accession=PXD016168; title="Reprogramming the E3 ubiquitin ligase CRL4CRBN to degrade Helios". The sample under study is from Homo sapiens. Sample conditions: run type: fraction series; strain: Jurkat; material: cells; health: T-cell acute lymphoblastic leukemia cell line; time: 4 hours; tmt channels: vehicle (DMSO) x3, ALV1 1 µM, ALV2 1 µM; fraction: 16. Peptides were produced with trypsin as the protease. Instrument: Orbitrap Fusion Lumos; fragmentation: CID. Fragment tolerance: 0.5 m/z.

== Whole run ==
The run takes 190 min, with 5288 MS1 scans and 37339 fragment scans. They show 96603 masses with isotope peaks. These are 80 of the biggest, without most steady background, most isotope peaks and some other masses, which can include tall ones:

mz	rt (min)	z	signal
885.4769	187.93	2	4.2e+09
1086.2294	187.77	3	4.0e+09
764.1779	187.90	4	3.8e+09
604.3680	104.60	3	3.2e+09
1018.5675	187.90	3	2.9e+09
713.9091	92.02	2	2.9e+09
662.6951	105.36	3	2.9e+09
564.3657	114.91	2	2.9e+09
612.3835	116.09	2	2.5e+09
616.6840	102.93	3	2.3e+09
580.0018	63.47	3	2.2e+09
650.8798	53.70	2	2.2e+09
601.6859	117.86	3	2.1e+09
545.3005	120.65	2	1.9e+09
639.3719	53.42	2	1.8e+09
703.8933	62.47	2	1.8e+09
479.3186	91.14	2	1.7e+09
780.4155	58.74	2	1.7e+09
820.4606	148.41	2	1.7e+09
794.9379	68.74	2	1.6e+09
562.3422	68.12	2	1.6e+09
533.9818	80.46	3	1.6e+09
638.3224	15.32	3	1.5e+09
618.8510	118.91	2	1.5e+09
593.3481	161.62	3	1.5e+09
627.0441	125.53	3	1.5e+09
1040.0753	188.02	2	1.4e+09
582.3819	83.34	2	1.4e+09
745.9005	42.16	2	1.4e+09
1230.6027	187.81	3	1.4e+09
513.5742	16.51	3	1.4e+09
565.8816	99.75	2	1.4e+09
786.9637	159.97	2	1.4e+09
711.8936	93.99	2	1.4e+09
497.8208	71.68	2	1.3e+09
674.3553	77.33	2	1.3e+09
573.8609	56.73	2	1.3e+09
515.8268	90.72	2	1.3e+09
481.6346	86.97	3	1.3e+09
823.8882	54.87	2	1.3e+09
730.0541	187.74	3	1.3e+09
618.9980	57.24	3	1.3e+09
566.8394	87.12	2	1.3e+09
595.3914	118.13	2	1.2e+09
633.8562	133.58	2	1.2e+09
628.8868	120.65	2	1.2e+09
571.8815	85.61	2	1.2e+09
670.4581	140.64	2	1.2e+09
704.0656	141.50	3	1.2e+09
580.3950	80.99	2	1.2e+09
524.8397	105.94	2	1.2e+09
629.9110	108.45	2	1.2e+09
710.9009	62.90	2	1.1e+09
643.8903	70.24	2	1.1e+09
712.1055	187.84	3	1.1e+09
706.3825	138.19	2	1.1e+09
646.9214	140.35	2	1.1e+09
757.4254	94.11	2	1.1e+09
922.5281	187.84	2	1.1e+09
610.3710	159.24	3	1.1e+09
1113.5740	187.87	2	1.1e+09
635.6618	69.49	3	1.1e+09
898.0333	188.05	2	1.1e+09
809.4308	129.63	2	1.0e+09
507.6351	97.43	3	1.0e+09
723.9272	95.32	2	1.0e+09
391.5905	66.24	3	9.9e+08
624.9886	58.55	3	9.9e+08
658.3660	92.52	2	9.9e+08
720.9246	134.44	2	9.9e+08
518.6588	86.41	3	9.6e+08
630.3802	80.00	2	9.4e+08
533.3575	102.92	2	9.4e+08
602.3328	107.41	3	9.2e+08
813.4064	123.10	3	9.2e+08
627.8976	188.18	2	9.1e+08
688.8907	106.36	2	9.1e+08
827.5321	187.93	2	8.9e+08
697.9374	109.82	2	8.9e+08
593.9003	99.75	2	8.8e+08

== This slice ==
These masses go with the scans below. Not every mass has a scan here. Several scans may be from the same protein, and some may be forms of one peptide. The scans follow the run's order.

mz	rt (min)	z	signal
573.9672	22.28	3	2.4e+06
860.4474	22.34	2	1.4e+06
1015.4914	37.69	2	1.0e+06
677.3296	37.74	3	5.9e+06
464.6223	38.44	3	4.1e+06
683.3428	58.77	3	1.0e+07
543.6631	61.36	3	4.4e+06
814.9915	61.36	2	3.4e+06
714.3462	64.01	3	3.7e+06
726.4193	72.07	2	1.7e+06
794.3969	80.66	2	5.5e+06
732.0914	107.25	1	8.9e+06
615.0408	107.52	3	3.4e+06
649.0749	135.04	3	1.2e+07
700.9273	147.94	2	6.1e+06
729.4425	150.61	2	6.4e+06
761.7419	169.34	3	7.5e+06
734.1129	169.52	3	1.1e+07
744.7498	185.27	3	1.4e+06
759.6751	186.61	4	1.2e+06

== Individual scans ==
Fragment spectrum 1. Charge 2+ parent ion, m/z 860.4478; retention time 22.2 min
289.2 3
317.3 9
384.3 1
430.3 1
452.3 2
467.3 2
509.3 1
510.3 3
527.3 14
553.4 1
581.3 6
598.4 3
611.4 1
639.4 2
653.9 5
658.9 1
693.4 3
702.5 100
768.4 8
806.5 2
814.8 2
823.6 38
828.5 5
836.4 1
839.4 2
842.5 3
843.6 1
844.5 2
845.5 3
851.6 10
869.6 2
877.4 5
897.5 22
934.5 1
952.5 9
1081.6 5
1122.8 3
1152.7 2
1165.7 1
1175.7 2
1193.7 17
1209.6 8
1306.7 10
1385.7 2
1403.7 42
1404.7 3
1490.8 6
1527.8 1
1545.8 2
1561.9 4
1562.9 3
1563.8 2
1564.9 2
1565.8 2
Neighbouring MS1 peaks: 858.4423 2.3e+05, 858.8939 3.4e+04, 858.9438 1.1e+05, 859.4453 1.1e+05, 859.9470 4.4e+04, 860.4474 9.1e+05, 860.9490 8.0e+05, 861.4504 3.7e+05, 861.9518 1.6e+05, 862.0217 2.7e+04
Explained peaks: 430.3 -> y4 | 527.3 -> y5 | 598.4 -> y6 | 823.6 -> y8 | 952.5 -> y9 | 1081.6 -> y10 | 1209.6 -> y12 | 1306.7 -> y13 | 653.9 -> y13(2+) | 1403.7 -> y14 | 702.5 -> y14(2+) | 317.3 -> b1 | 639.4 -> b5 | 768.4 -> b6 | 897.5 -> b7 | 1122.8 -> b9 | 1193.7 -> b10 | 1545.8 -> b14 | 510.3 -> y5-NH3 | 581.3 -> y6-NH3 | 934.5 -> y9-H2O | 1385.7 -> y14-H2O | 693.4 -> y14-H2O(2+) | 1175.7 -> b10-H2O | 1527.8 -> b14-H2O | 289.2 -> a1 | 851.6 -> p-H2O(2+) | 1404.7 -> y14 13C
Peptide: (tmt)-SPPGAEEPQAPPASR (confidence 99%)

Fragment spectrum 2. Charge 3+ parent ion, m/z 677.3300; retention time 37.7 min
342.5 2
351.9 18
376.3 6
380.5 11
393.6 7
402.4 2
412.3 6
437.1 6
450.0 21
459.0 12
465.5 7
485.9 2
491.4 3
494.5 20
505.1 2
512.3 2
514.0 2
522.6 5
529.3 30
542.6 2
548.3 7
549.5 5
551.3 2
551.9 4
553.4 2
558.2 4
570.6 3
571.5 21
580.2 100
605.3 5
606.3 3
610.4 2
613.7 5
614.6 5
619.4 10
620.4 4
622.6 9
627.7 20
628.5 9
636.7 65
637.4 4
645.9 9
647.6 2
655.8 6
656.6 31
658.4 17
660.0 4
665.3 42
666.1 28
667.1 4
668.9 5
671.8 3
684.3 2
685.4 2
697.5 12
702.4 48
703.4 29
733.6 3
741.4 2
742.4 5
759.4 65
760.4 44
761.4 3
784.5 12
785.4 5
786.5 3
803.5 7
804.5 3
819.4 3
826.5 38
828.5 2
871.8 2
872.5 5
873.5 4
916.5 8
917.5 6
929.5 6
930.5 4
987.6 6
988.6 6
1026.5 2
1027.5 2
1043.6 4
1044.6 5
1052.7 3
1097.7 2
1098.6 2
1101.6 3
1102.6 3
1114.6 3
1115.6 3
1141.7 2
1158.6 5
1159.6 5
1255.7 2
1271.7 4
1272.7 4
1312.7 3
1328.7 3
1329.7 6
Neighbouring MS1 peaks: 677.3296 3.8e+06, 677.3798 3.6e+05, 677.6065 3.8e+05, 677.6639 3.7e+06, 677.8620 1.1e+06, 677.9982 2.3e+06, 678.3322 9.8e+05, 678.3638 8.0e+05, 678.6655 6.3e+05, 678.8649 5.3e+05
Explained peaks: 376.3 -> y3 | 491.4 -> y4 | 548.3 -> y5 | 605.3 -> y6 | 759.4 -> y8 | 380.5 -> y8(2+) | 872.5 -> y9 | 929.5 -> y10 | 1043.6 -> y11 | 1114.6 -> y12 | 803.5 -> b6 | 916.5 -> b7 | 459.0 -> b7(2+) | 987.6 -> b8 | 494.5 -> b8(2+) | 1101.6 -> b9 | 1158.6 -> b10 | 580.2 -> b10(2+) | 1271.7 -> b11 | 636.7 -> b11(2+) | 351.9 -> y7(2+) or b5(2+) | 665.3 -> y14(2+) or b12(2+) | 702.4 -> y7 or b5 | 804.5 -> b6 13C | 873.5 -> y9 13C | 930.5 -> y10 13C
Peptide: (tmt)-DGDGQTLANGLGPGGDSNR (confidence 99%)

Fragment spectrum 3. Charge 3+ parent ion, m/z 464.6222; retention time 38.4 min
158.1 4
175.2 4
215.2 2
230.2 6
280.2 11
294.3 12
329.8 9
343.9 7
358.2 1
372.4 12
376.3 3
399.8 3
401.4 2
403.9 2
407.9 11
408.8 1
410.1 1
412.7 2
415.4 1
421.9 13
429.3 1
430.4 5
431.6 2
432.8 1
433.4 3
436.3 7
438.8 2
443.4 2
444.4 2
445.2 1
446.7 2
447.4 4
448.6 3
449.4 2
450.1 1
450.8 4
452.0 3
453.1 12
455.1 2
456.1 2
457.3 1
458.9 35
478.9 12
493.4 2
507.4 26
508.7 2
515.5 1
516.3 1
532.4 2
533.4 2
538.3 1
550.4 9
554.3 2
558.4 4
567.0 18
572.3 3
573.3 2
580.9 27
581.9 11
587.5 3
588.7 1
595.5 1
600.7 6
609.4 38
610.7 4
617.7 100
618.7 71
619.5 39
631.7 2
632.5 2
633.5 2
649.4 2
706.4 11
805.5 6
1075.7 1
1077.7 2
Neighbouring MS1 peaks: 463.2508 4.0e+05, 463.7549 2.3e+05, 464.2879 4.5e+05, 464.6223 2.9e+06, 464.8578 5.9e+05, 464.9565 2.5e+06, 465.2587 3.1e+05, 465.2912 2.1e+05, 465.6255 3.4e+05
Explained peaks: 175.2 -> y1 | 436.3 -> y4 | 550.4 -> y5 | 649.4 -> y6 | 706.4 -> y7 | 805.5 -> y8 | 587.5 -> b1 | 294.3 -> b1(2+) | 343.9 -> b2(2+) | 372.4 -> b3(2+) | 421.9 -> b4(2+) | 478.9 -> b5(2+) | 507.4 -> b6(2+) | 580.9 -> b7(2+) | 609.4 -> b8(2+) | 158.1 -> y1-NH3 | 215.2 -> y2-NH3 | 533.4 -> y5-NH3 | 458.9 -> p-H2O(3+)
Peptide: (tmt)-K(tmt)VGVNGFGR (confidence 99%)

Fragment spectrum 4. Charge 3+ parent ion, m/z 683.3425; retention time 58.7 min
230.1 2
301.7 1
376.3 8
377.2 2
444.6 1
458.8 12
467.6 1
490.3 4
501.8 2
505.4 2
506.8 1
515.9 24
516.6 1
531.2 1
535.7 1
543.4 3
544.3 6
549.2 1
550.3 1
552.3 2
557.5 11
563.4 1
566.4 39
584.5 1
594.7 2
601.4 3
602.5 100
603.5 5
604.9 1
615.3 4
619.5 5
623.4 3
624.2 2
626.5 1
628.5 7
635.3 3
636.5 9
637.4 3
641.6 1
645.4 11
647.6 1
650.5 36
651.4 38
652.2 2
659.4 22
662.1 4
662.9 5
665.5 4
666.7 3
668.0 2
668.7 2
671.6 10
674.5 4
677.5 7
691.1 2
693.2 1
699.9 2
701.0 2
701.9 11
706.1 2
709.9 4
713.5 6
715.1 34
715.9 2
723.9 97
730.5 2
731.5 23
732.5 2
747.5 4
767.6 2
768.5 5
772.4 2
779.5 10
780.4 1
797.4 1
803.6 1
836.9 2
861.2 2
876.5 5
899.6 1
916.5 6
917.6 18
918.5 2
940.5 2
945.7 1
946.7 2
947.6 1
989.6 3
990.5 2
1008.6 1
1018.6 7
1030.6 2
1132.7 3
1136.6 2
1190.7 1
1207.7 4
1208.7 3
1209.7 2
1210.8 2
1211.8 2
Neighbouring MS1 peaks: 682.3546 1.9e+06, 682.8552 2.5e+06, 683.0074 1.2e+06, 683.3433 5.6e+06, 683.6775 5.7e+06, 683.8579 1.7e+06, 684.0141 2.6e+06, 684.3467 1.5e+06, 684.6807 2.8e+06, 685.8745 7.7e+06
Explained peaks: 376.3 -> y1 | 602.5 -> y3 | 731.5 -> y4 | 917.6 -> y5 | 1018.6 -> y6 | 1132.7 -> y7 | 635.3 -> y8(2+) | 699.9 -> y9(2+) | 650.5 -> b4 | 779.5 -> b5 | 916.5 -> b6 | 458.8 -> b6(2+) | 515.9 -> b7(2+) | 566.4 -> b8(2+) | 659.4 -> b9(2+) | 723.9 -> b10(2+) | 836.9 -> b12(2+) | 713.5 -> y4-H2O | 557.5 -> b8-H2O(2+) | 715.1 -> b10-H2O(2+) | 377.2 -> y1 13C | 603.5 -> y3 13C | 732.5 -> y4 13C | 780.4 -> b5 13C | 918.5 -> y5 13C
Peptide: (tmt)-GFSEEHNTWEPEK(tmt) (confidence 99%)

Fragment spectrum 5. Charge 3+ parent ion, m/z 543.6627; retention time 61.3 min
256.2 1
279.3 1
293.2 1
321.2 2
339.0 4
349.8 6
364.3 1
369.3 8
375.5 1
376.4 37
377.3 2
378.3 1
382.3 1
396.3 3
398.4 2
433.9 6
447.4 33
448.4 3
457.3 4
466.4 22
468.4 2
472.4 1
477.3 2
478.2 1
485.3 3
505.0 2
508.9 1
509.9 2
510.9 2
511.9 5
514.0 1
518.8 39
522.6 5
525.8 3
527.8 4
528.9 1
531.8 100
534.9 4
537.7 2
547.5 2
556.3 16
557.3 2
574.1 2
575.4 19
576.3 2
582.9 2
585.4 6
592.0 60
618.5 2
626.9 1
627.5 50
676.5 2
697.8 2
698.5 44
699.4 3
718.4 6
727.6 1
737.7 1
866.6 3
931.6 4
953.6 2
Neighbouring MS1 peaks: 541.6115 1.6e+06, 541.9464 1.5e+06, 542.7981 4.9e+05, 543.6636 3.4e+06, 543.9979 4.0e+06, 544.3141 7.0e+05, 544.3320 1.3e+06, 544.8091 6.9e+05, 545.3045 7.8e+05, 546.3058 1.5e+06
Explained peaks: 376.4 -> y1 | 447.4 -> y2 | 575.4 -> y4 | 931.6 -> y8 | 466.4 -> y8(2+) | 585.4 -> b3 | 698.5 -> b4 | 866.6 -> b6 | 433.9 -> b6(2+) | 477.3 -> b7(2+) | 527.8 -> b8(2+) | 556.3 -> b9(2+) | 592.0 -> b10(2+) | 627.5 -> b11(2+) | 457.3 -> y8-H2O(2+) | 518.8 -> b8-H2O(2+) | 582.9 -> b10-H2O(2+) | 377.3 -> y1 13C | 448.4 -> y2 13C | 576.3 -> y4 13C | 699.4 -> b4 13C
Peptide: (tmt)-QNIIPASTGAAK(tmt) (confidence 99%)

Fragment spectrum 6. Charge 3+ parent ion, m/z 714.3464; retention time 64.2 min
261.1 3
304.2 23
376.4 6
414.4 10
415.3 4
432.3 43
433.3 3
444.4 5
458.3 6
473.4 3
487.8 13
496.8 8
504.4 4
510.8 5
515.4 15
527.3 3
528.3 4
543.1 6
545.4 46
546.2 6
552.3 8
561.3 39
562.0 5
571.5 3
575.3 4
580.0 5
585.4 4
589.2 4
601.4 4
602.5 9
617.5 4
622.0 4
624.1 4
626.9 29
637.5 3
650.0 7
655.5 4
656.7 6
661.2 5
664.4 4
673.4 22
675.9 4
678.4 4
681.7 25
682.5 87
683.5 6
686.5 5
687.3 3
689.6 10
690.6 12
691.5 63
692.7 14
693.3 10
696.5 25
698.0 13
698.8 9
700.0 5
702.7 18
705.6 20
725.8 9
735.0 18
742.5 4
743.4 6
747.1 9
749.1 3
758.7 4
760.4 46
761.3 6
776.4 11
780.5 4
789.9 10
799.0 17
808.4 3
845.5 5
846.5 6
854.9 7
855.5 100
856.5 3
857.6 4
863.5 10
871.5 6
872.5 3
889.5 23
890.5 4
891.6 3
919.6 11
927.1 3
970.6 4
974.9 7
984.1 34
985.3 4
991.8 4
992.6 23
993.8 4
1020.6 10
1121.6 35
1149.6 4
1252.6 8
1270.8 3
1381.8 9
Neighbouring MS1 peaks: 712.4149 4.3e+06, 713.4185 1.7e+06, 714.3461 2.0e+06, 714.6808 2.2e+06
Explained peaks: 304.2 -> y2 | 432.3 -> y3 | 545.4 -> y4 | 673.4 -> y5 | 760.4 -> y6 | 889.5 -> y7 | 1020.6 -> y8 | 510.8 -> y8(2+) | 1149.6 -> y9 | 575.3 -> y9(2+) | 444.4 -> b2 | 515.4 -> b3 | 602.5 -> b4 | 689.6 -> b5 | 776.4 -> b6 | 863.5 -> b7 | 992.6 -> b8 | 496.8 -> b8(2+) | 1121.6 -> b9 | 561.3 -> b9(2+) | 1252.6 -> b10 | 626.9 -> b10(2+) | 1381.8 -> b11 | 691.5 -> b11(2+) | 735.0 -> b12(2+) | 799.0 -> b13(2+) | 855.5 -> b14(2+) | 919.6 -> b15(2+) | 984.1 -> b16(2+) | 527.3 -> y4-H2O | 528.3 -> y4-NH3 | 655.5 -> y5-H2O | 742.5 -> y6-H2O | 743.4 -> y6-NH3 | 871.5 -> y7-H2O | 845.5 -> b7-H2O | 487.8 -> b8-H2O(2+) | 682.5 -> b11-H2O(2+) | 725.8 -> b12-H2O(2+) | 789.9 -> b13-H2O(2+) | 433.3 -> y3 13C | 546.2 -> y4 13C | 761.3 -> y6 13C | 890.5 -> y7 13C | 993.8 -> b8 13C
Peptide: (tmt)-TLASSSSEEMESQLQER (confidence 99%)

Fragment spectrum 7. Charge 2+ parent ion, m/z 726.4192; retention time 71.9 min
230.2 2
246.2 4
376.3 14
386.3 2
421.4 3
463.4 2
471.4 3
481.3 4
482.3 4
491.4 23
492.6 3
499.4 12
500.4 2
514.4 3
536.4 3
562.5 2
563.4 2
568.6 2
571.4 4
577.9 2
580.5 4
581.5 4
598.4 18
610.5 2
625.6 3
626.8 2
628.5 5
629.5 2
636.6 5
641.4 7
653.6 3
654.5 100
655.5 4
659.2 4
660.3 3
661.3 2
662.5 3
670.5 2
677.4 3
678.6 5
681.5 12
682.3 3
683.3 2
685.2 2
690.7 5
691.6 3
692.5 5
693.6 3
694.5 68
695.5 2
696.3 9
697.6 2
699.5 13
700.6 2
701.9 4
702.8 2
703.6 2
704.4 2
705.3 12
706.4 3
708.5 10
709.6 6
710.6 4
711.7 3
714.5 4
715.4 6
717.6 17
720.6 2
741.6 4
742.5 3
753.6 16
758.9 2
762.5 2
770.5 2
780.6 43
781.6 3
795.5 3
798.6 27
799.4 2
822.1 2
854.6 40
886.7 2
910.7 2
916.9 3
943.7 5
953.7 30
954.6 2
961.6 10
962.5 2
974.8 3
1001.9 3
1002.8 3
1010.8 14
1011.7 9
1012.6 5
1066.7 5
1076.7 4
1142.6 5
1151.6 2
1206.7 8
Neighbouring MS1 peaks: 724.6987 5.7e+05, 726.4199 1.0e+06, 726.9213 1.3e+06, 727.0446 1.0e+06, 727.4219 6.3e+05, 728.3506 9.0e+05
Explained peaks: 376.3 -> y1 | 491.4 -> y2 | 654.5 -> y3 | 753.6 -> y4 | 854.6 -> y5 | 953.7 -> y6 | 1066.7 -> y7 | 386.3 -> b4 | 499.4 -> b5 | 598.4 -> b6 | 699.5 -> b7 | 798.6 -> b8 | 961.6 -> b9 | 1076.7 -> b10 | 481.3 -> b5-H2O | 482.3 -> b5-NH3 | 580.5 -> b6-H2O | 681.5 -> b7-H2O | 780.6 -> b8-H2O | 943.7 -> b9-H2O | 230.2 -> a3 | 471.4 -> a5 | 770.5 -> a8 | 717.6 -> p-H2O(2+) | 500.4 -> b5 13C | 655.5 -> y3 13C | 682.3 -> b7-H2O 13C | 700.6 -> b7 13C | 799.4 -> b8 13C | 954.6 -> y6 13C | 962.5 -> b9 13C
Peptide: AVSQIVTVYDK(tmt) (confidence 99%)

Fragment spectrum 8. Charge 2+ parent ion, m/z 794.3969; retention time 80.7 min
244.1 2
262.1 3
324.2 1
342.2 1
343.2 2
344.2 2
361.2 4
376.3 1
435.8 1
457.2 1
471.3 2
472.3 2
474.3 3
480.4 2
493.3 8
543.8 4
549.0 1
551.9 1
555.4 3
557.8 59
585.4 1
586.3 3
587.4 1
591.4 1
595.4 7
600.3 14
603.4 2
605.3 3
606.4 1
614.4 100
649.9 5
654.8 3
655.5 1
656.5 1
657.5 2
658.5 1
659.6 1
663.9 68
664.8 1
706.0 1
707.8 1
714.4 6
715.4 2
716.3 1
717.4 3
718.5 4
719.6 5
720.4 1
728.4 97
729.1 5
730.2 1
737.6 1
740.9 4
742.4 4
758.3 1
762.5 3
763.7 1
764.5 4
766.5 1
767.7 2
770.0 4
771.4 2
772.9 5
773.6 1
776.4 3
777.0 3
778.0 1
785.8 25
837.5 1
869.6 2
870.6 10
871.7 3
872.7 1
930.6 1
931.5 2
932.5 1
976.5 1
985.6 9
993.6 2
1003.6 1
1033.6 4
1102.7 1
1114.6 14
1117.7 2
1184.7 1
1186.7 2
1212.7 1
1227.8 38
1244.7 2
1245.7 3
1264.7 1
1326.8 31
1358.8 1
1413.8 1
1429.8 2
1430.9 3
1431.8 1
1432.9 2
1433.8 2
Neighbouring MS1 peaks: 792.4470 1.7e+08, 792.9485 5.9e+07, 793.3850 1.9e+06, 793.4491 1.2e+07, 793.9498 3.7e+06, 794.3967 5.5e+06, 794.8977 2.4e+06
Explained peaks: 262.1 -> y2 | 361.2 -> y3 | 474.3 -> y4 | 718.5 -> y6 | 993.6 -> y8 | 1245.7 -> y10 | 480.4 -> b2 | 595.4 -> b3 | 742.4 -> b4 | 870.6 -> b5 | 985.6 -> b6 | 493.3 -> b6(2+) | 1114.6 -> b7 | 557.8 -> b7(2+) | 1227.8 -> b8 | 1326.8 -> b9 | 663.9 -> b9(2+) | 728.4 -> b10(2+) | 586.3 -> y5-NH3 | 714.4 -> a4 | 614.4 -> b8(2+) or y10-H2O(2+) | 785.8 -> p-H2O(2+) | 587.4 -> y5-NH3 13C | 871.7 -> b5 13C
Peptide: (tmt)-LHDFQDEIVEN (confidence 99%)

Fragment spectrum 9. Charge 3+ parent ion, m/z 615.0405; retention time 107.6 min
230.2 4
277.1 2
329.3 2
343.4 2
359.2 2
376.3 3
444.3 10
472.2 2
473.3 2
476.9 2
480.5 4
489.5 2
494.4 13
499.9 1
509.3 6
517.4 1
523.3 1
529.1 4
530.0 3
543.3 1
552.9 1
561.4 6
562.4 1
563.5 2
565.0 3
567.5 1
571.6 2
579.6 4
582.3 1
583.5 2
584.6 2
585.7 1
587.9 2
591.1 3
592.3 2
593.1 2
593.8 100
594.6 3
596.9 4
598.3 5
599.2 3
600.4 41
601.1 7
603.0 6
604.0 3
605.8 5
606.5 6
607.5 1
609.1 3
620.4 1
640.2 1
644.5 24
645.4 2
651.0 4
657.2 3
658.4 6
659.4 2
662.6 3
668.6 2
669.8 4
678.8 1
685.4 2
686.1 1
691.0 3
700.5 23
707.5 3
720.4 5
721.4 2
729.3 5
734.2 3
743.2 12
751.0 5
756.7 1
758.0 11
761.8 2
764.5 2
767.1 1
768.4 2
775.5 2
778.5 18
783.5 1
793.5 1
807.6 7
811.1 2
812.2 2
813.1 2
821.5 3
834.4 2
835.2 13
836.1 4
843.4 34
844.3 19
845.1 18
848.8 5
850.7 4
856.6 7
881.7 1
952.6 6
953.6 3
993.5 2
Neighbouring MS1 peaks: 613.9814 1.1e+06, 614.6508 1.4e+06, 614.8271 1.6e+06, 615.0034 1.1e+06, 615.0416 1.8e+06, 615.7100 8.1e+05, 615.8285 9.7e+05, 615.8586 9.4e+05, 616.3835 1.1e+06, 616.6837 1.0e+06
Explained peaks: 593.8 -> y8(2+) | 601.1 -> b3 | 743.2 -> y11(2+) or a5
Peptide: (tmt)-EELGLLDLAQRK(tmt) (confidence 25%); else (tmt)-LGNGSGAGGILDLLK(tmt) (confidence 20%)
Different peptides fit this precursor.

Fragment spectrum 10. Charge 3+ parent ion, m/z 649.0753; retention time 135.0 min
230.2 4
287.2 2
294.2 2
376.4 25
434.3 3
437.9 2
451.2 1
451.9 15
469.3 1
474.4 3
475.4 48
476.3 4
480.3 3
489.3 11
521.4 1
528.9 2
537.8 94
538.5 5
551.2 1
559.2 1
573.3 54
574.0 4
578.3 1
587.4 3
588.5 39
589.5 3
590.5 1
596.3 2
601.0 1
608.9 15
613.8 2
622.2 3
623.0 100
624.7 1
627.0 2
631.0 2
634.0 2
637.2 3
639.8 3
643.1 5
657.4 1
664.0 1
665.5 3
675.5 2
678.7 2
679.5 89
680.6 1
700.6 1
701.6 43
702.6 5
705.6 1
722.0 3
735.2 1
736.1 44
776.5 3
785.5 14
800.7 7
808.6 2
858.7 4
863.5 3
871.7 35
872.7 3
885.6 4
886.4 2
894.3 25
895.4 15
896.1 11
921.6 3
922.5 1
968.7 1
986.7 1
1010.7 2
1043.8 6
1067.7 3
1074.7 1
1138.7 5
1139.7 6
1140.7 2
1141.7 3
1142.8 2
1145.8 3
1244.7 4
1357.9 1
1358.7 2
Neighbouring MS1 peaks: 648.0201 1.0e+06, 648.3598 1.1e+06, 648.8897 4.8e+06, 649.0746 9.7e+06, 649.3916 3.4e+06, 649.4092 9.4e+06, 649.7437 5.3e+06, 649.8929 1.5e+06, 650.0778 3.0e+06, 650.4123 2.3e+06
Explained peaks: 376.4 -> y1 | 475.4 -> y2 | 588.5 -> y3 | 701.6 -> y4 | 800.7 -> y5 | 871.7 -> y6 | 986.7 -> y7 | 1043.8 -> y8 | 1358.7 -> y10 | 451.9 -> b3(2+) | 480.3 -> b4(2+) | 537.8 -> b5(2+) | 1145.8 -> b6 | 573.3 -> b6(2+) | 1244.7 -> b7 | 623.0 -> b7(2+) | 1357.9 -> b8 | 679.5 -> b8(2+) | 736.1 -> b9(2+) | 785.5 -> b10(2+) | 885.6 -> b3-NH3 | 776.5 -> b10-H2O(2+) | 476.3 -> y2 13C | 589.5 -> y3 13C | 702.6 -> y4 13C | 872.7 -> y6 13C
Peptide: (tmt)-K(tmt)WEGDAVLIVK(tmt) (confidence 99%)

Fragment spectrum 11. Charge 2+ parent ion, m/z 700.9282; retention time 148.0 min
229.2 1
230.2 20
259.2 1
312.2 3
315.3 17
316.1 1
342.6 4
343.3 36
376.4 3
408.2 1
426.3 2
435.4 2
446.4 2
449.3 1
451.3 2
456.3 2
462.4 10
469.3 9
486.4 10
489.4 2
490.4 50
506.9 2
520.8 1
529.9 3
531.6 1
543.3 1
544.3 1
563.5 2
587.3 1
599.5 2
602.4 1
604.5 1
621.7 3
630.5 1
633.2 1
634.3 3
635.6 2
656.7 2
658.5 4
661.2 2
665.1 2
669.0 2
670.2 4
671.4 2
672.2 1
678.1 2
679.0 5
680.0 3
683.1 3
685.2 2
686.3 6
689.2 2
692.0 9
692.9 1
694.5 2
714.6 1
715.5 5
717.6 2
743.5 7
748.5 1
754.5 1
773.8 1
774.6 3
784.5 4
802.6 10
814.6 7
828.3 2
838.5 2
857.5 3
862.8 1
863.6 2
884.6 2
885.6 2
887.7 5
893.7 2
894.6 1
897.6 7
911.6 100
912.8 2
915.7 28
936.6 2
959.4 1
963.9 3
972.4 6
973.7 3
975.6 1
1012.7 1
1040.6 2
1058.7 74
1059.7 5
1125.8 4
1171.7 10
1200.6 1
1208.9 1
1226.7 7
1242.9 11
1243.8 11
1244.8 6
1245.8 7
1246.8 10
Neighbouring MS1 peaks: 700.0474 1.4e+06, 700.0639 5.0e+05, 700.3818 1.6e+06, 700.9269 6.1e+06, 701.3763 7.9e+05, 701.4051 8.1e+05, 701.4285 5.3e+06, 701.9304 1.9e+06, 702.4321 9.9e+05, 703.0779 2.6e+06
Explained peaks: 486.4 -> y4 | 599.5 -> y5 | 743.5 -> y7 | 814.6 -> y8 | 911.6 -> y9 | 1058.7 -> y10 | 529.9 -> y10(2+) | 343.3 -> b1 | 490.4 -> b2 | 658.5 -> b4 | 715.5 -> b5 | 802.6 -> b6 | 915.7 -> b7 | 1125.8 -> b9 | 1226.7 -> b10 | 469.3 -> y4-NH3 | 893.7 -> y9-H2O | 784.5 -> b6-H2O | 897.6 -> b7-H2O | 315.3 -> a1 | 462.4 -> a2 | 774.6 -> a6 | 887.7 -> a7 | 692.0 -> p-H2O(2+) | 912.8 -> y9 13C | 1059.7 -> y10 13C
Peptide: (tmt)-IFPAGSIPLTR (confidence 99%)

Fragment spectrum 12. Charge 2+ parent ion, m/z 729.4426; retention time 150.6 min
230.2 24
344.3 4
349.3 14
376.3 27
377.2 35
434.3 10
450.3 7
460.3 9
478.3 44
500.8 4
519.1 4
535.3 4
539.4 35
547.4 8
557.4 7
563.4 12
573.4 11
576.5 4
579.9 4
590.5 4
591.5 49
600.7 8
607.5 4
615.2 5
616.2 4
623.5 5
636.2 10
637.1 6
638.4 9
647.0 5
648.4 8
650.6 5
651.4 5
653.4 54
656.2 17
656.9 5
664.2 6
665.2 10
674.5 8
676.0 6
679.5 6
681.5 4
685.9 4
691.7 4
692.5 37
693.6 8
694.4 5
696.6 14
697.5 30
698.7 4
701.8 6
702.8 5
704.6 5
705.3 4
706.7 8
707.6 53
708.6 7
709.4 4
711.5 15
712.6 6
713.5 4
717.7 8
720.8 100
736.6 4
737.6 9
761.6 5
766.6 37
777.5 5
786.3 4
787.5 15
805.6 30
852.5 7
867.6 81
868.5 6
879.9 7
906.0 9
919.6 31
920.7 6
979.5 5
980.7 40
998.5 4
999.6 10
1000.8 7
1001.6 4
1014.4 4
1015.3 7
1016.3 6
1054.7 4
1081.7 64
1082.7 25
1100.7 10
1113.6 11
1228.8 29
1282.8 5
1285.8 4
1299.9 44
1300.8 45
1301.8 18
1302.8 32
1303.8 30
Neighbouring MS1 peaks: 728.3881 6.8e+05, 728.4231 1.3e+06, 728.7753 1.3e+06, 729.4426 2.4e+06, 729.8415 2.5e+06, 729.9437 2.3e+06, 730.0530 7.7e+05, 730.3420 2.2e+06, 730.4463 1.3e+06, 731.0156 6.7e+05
Explained peaks: 376.3 -> y1 | 539.4 -> y2 | 653.4 -> y3 | 766.6 -> y4 | 867.6 -> y5 | 434.3 -> y5(2+) | 980.7 -> y6 | 1081.7 -> y7 | 377.2 -> b1 | 478.3 -> b2 | 591.5 -> b3 | 692.5 -> b4 | 805.6 -> b5 | 919.6 -> b6 | 1082.7 -> b7 | 460.3 -> b2-H2O | 573.4 -> b3-H2O | 674.5 -> b4-H2O | 787.5 -> b5-H2O | 349.3 -> a1 | 450.3 -> a2 | 563.4 -> a3 | 1054.7 -> a7 | 720.8 -> p-H2O(2+) | 693.6 -> b4 13C | 868.5 -> y5 13C | 920.7 -> b6 13C
Peptide: (tmt)-FTITLNYK(tmt) (confidence 99%)

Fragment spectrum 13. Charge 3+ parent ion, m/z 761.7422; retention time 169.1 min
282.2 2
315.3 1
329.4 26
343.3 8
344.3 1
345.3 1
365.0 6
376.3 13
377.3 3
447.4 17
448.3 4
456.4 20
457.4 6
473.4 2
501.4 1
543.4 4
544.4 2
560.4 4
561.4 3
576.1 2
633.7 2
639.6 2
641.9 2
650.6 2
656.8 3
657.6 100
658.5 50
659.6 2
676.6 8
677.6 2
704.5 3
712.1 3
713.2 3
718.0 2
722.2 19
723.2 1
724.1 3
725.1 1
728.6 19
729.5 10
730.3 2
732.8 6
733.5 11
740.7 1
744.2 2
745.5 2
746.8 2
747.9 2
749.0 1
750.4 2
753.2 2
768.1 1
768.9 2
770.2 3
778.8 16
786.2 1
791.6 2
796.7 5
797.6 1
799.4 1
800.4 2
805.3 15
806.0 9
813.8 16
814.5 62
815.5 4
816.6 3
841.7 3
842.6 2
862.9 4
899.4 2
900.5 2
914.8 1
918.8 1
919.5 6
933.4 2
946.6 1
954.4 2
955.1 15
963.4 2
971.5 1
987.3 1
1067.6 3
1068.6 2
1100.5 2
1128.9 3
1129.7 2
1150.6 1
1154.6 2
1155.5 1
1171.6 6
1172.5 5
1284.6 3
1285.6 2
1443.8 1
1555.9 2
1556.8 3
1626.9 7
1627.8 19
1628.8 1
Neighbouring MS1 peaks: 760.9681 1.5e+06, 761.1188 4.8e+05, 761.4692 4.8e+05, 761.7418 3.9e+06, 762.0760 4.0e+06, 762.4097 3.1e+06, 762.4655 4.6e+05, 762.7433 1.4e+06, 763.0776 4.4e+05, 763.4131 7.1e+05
Explained peaks: 376.3 -> y1 | 447.4 -> y2 | 560.4 -> y3 | 657.6 -> y4 | 841.7 -> y6 | 343.3 -> b1 | 456.4 -> b2 | 1067.6 -> b8 | 722.2 -> b11(2+) | 650.6 -> y10-H2O(2+) | 329.4 -> y4(2+) or b4(2+) | 728.6 -> y5 or b5 | 778.8 -> y12(2+) or b12(2+) | 813.8 -> y13(2+) or b13(2+) | 377.3 -> y1 13C | 448.3 -> y2 13C | 457.4 -> b2 13C | 658.5 -> y4 13C | 842.6 -> y6 13C | 1068.6 -> b8 13C
Peptide: (tmt)-IISNASC(triox)TTNC(cam)LAPLAK(tmt) (confidence 75%)

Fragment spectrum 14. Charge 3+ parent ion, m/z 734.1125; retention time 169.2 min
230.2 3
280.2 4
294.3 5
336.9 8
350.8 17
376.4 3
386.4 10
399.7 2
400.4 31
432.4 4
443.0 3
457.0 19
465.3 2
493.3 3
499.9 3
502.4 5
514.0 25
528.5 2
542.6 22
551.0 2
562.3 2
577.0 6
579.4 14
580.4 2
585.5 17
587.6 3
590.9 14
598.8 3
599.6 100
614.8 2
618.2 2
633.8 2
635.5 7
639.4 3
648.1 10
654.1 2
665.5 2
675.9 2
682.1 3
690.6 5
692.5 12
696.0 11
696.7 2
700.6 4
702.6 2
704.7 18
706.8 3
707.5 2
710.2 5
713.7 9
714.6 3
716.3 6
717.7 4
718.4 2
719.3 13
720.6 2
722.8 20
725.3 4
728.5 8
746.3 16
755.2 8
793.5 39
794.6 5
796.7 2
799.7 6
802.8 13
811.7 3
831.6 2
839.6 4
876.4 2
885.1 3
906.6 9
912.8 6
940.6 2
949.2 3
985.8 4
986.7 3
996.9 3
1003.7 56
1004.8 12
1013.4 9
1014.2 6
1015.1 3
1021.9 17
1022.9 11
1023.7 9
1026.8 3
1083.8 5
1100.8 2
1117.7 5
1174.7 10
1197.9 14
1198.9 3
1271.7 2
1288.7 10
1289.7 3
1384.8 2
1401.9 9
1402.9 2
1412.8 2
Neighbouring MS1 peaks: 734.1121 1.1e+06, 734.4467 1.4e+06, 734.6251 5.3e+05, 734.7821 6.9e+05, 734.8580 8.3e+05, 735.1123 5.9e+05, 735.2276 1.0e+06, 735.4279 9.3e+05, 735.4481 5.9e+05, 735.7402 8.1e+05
Explained peaks: 432.4 -> y3 | 579.4 -> y4 | 692.5 -> y5 | 793.5 -> y6 | 906.6 -> y7 | 1003.7 -> y8 | 502.4 -> y8(2+) | 1117.7 -> y9 | 1174.7 -> y10 | 1288.7 -> y11 | 1401.9 -> y12 | 587.6 -> b1 | 294.3 -> b1(2+) | 700.6 -> b2 | 350.8 -> b2(2+) | 799.7 -> b3 | 400.4 -> b3(2+) | 912.8 -> b4 | 457.0 -> b4(2+) | 1026.8 -> b5 | 514.0 -> b5(2+) | 1083.8 -> b6 | 542.6 -> b6(2+) | 1197.9 -> b7 | 599.6 -> b7(2+) | 648.1 -> b8(2+) | 704.7 -> b9(2+) | 755.2 -> b10(2+) | 811.7 -> b11(2+) | 885.1 -> b12(2+) | 949.2 -> b13(2+) | 562.3 -> y4-NH3 | 1384.8 -> y12-NH3 | 746.3 -> b10-H2O(2+) | 802.8 -> b11-H2O(2+) | 580.4 -> y4 13C | 794.6 -> y6 13C | 1004.8 -> y8 13C | 1198.9 -> b7 13C | 1289.7 -> y11 13C | 1402.9 -> y12 13C
Peptide: (tmt)-K(tmt)LVINGNPITIFQER (confidence 99%)

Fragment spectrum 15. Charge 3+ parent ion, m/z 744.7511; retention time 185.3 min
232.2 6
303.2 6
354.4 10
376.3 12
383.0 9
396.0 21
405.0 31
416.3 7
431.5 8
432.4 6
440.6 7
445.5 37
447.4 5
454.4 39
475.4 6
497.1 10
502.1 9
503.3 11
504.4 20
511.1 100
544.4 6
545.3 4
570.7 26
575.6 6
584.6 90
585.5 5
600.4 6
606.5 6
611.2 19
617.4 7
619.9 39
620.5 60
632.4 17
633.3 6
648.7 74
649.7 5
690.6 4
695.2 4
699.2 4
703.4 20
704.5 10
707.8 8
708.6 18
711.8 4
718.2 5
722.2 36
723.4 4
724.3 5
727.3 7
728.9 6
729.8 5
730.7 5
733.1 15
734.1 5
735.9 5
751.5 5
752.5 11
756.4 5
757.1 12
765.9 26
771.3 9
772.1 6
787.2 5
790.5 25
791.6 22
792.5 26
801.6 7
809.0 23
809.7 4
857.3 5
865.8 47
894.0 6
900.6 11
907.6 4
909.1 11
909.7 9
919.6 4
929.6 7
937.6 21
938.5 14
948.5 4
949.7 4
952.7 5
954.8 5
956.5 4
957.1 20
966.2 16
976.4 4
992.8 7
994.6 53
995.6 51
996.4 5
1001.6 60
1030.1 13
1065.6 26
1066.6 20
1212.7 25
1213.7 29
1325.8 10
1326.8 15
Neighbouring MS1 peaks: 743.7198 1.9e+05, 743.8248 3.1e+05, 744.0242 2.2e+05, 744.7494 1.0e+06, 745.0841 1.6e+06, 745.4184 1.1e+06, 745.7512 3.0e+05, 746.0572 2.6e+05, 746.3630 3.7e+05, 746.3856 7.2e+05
Explained peaks: 232.2 -> y2 | 303.2 -> y3 | 416.3 -> y4 | 503.3 -> y5 | 632.4 -> y6 | 703.4 -> y7 | 790.5 -> y8 | 937.6 -> y9 | 994.6 -> y10 | 1065.6 -> y11 | 1212.7 -> y12 | 1325.8 -> y13 | 354.4 -> b5(2+) | 405.0 -> b6(2+) | 907.6 -> b7 | 454.4 -> b7(2+) | 511.1 -> b8(2+) | 584.6 -> b9(2+) | 619.9 -> b10(2+) | 648.7 -> b11(2+) | 722.2 -> b12(2+) | 765.9 -> b13(2+) | 865.8 -> b15(2+) | 909.1 -> b16(2+) | 919.6 -> y9-H2O | 396.0 -> y8(2+) or b6-H2O(2+) | 633.3 -> y6 13C | 704.5 -> y7 13C | 938.5 -> y9 13C | 1066.6 -> y11 13C
Peptide: (tmt)-IGAVHTVIFAGFSAESLAGR (confidence 99%)

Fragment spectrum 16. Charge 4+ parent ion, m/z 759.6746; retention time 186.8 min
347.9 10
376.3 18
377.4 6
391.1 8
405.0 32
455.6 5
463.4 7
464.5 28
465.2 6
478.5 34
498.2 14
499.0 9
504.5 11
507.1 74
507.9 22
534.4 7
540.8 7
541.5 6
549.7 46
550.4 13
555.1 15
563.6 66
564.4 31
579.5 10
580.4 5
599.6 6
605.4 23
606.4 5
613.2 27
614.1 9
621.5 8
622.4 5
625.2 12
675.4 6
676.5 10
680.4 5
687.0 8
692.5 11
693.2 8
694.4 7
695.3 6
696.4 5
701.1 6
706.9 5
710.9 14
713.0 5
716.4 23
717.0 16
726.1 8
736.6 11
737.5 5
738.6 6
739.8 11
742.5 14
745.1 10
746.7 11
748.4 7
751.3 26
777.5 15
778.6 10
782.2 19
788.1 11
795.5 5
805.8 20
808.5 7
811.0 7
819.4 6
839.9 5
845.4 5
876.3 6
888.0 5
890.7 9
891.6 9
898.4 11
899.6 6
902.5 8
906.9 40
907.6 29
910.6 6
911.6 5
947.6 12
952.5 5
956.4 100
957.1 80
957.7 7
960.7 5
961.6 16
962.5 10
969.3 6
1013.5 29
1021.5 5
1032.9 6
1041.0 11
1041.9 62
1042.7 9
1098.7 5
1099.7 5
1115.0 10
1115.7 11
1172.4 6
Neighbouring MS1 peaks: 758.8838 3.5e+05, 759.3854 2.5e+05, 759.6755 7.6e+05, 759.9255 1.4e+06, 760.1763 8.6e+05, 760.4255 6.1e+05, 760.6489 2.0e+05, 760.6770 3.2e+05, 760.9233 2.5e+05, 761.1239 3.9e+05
Explained peaks: 376.3 -> y1 | 504.5 -> y2 | 605.4 -> y3 | 676.5 -> y4 | 777.5 -> y5 | 890.7 -> y6 | 961.6 -> y7 | 1098.7 -> y8 | 906.9 -> y15(2+) | 956.4 -> y16(2+) | 1041.0 -> y18(2+) | 1115.0 -> y19(2+) | 579.5 -> b3 | 347.9 -> b4(2+) | 808.5 -> b5 | 405.0 -> b5(2+) | 478.5 -> b6(2+) | 507.1 -> b7(2+) | 563.6 -> b8(2+) | 613.2 -> b9(2+) | 716.4 -> b18(3+) | 377.4 -> y1 13C | 580.4 -> b3 13C | 606.4 -> y3 13C | 962.5 -> y7 13C
Peptide: (tmt)-VIHDNFGIVEGLMT(-h2o)TVHAITATQK(tmt) (confidence 30%); else (tmt)-VIHDNFGIVEGLMTT(-h2o)VHAITATQK(tmt) (confidence 30%); else (tmt)-VIHDNFGIVE(-h2o)GLMTTVHAITATQK(tmt) (confidence 25%)
Localization is not certain.

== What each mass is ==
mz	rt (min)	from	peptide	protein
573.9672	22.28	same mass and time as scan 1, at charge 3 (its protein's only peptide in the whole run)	(tmt)-SPPGAEEPQAPPASR	RETREG3 (rests on one peptide)
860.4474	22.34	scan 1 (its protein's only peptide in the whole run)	(tmt)-SPPGAEEPQAPPASR	RETREG3 (rests on one peptide)
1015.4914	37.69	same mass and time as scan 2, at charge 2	(tmt)-DGDGQTLANGLGPGGDSNR	PPFIA3
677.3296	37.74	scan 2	(tmt)-DGDGQTLANGLGPGGDSNR	PPFIA3
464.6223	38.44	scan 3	(tmt)-K(tmt)VGVNGFGR	GAPDH
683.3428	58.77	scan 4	(tmt)-GFSEEHNTWEPEK(tmt)	CBX5
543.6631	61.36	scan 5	(tmt)-QNIIPASTGAAK(tmt)	GAPDH (or a close relative)
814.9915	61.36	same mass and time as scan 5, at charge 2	(tmt)-QNIIPASTGAAK(tmt)	GAPDH (or a close relative)
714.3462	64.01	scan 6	(tmt)-TLASSSSEEMESQLQER	RNF20
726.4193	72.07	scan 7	AVSQIVTVYDK(tmt)	RNF20
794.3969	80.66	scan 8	(tmt)-LHDFQDEIVEN	RNF20
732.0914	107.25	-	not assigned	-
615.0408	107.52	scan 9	(tmt)-EELGLLDLAQRK(tmt) (only a guess)	-
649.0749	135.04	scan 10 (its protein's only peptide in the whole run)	(tmt)-K(tmt)WEGDAVLIVK(tmt)	RAD54B (rests on one peptide)
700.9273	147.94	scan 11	(tmt)-IFPAGSIPLTR	PHF8
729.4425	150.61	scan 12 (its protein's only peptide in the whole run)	(tmt)-FTITLNYK(tmt)	FBXO7 (rests on one peptide)
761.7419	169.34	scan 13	(tmt)-IISNASC(triox)TTNC(cam)LAPLAK(tmt) (uncertain)	GAPDH, if the peptide is right
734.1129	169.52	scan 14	(tmt)-K(tmt)LVINGNPITIFQER	GAPDH
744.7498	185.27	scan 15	(tmt)-IGAVHTVIFAGFSAESLAGR	ACSS1
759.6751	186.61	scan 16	(tmt)-VIHDNFGIVEGLMT(-h2o)TVHAITATQK(tmt) (site uncertain)	GAPDH

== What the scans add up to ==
- Scans 3, 5, 14 and 16: 4 peptides of Glyceraldehyde-3-phosphate dehydrogenase (GAPDH, P04406). These scans cover residues 5-13, 66-80, 163-186 and 204-215 of its 335 residues. 1 of the peptides could also come from a close relative. Scan 13 may belong here too.
- Scans 6, 7 and 8: 3 peptides of E3 ubiquitin-protein ligase BRE1A (RNF20, Q5VTR2). These scans cover residues 161-177, 184-194 and 858-868 of its 975 residues.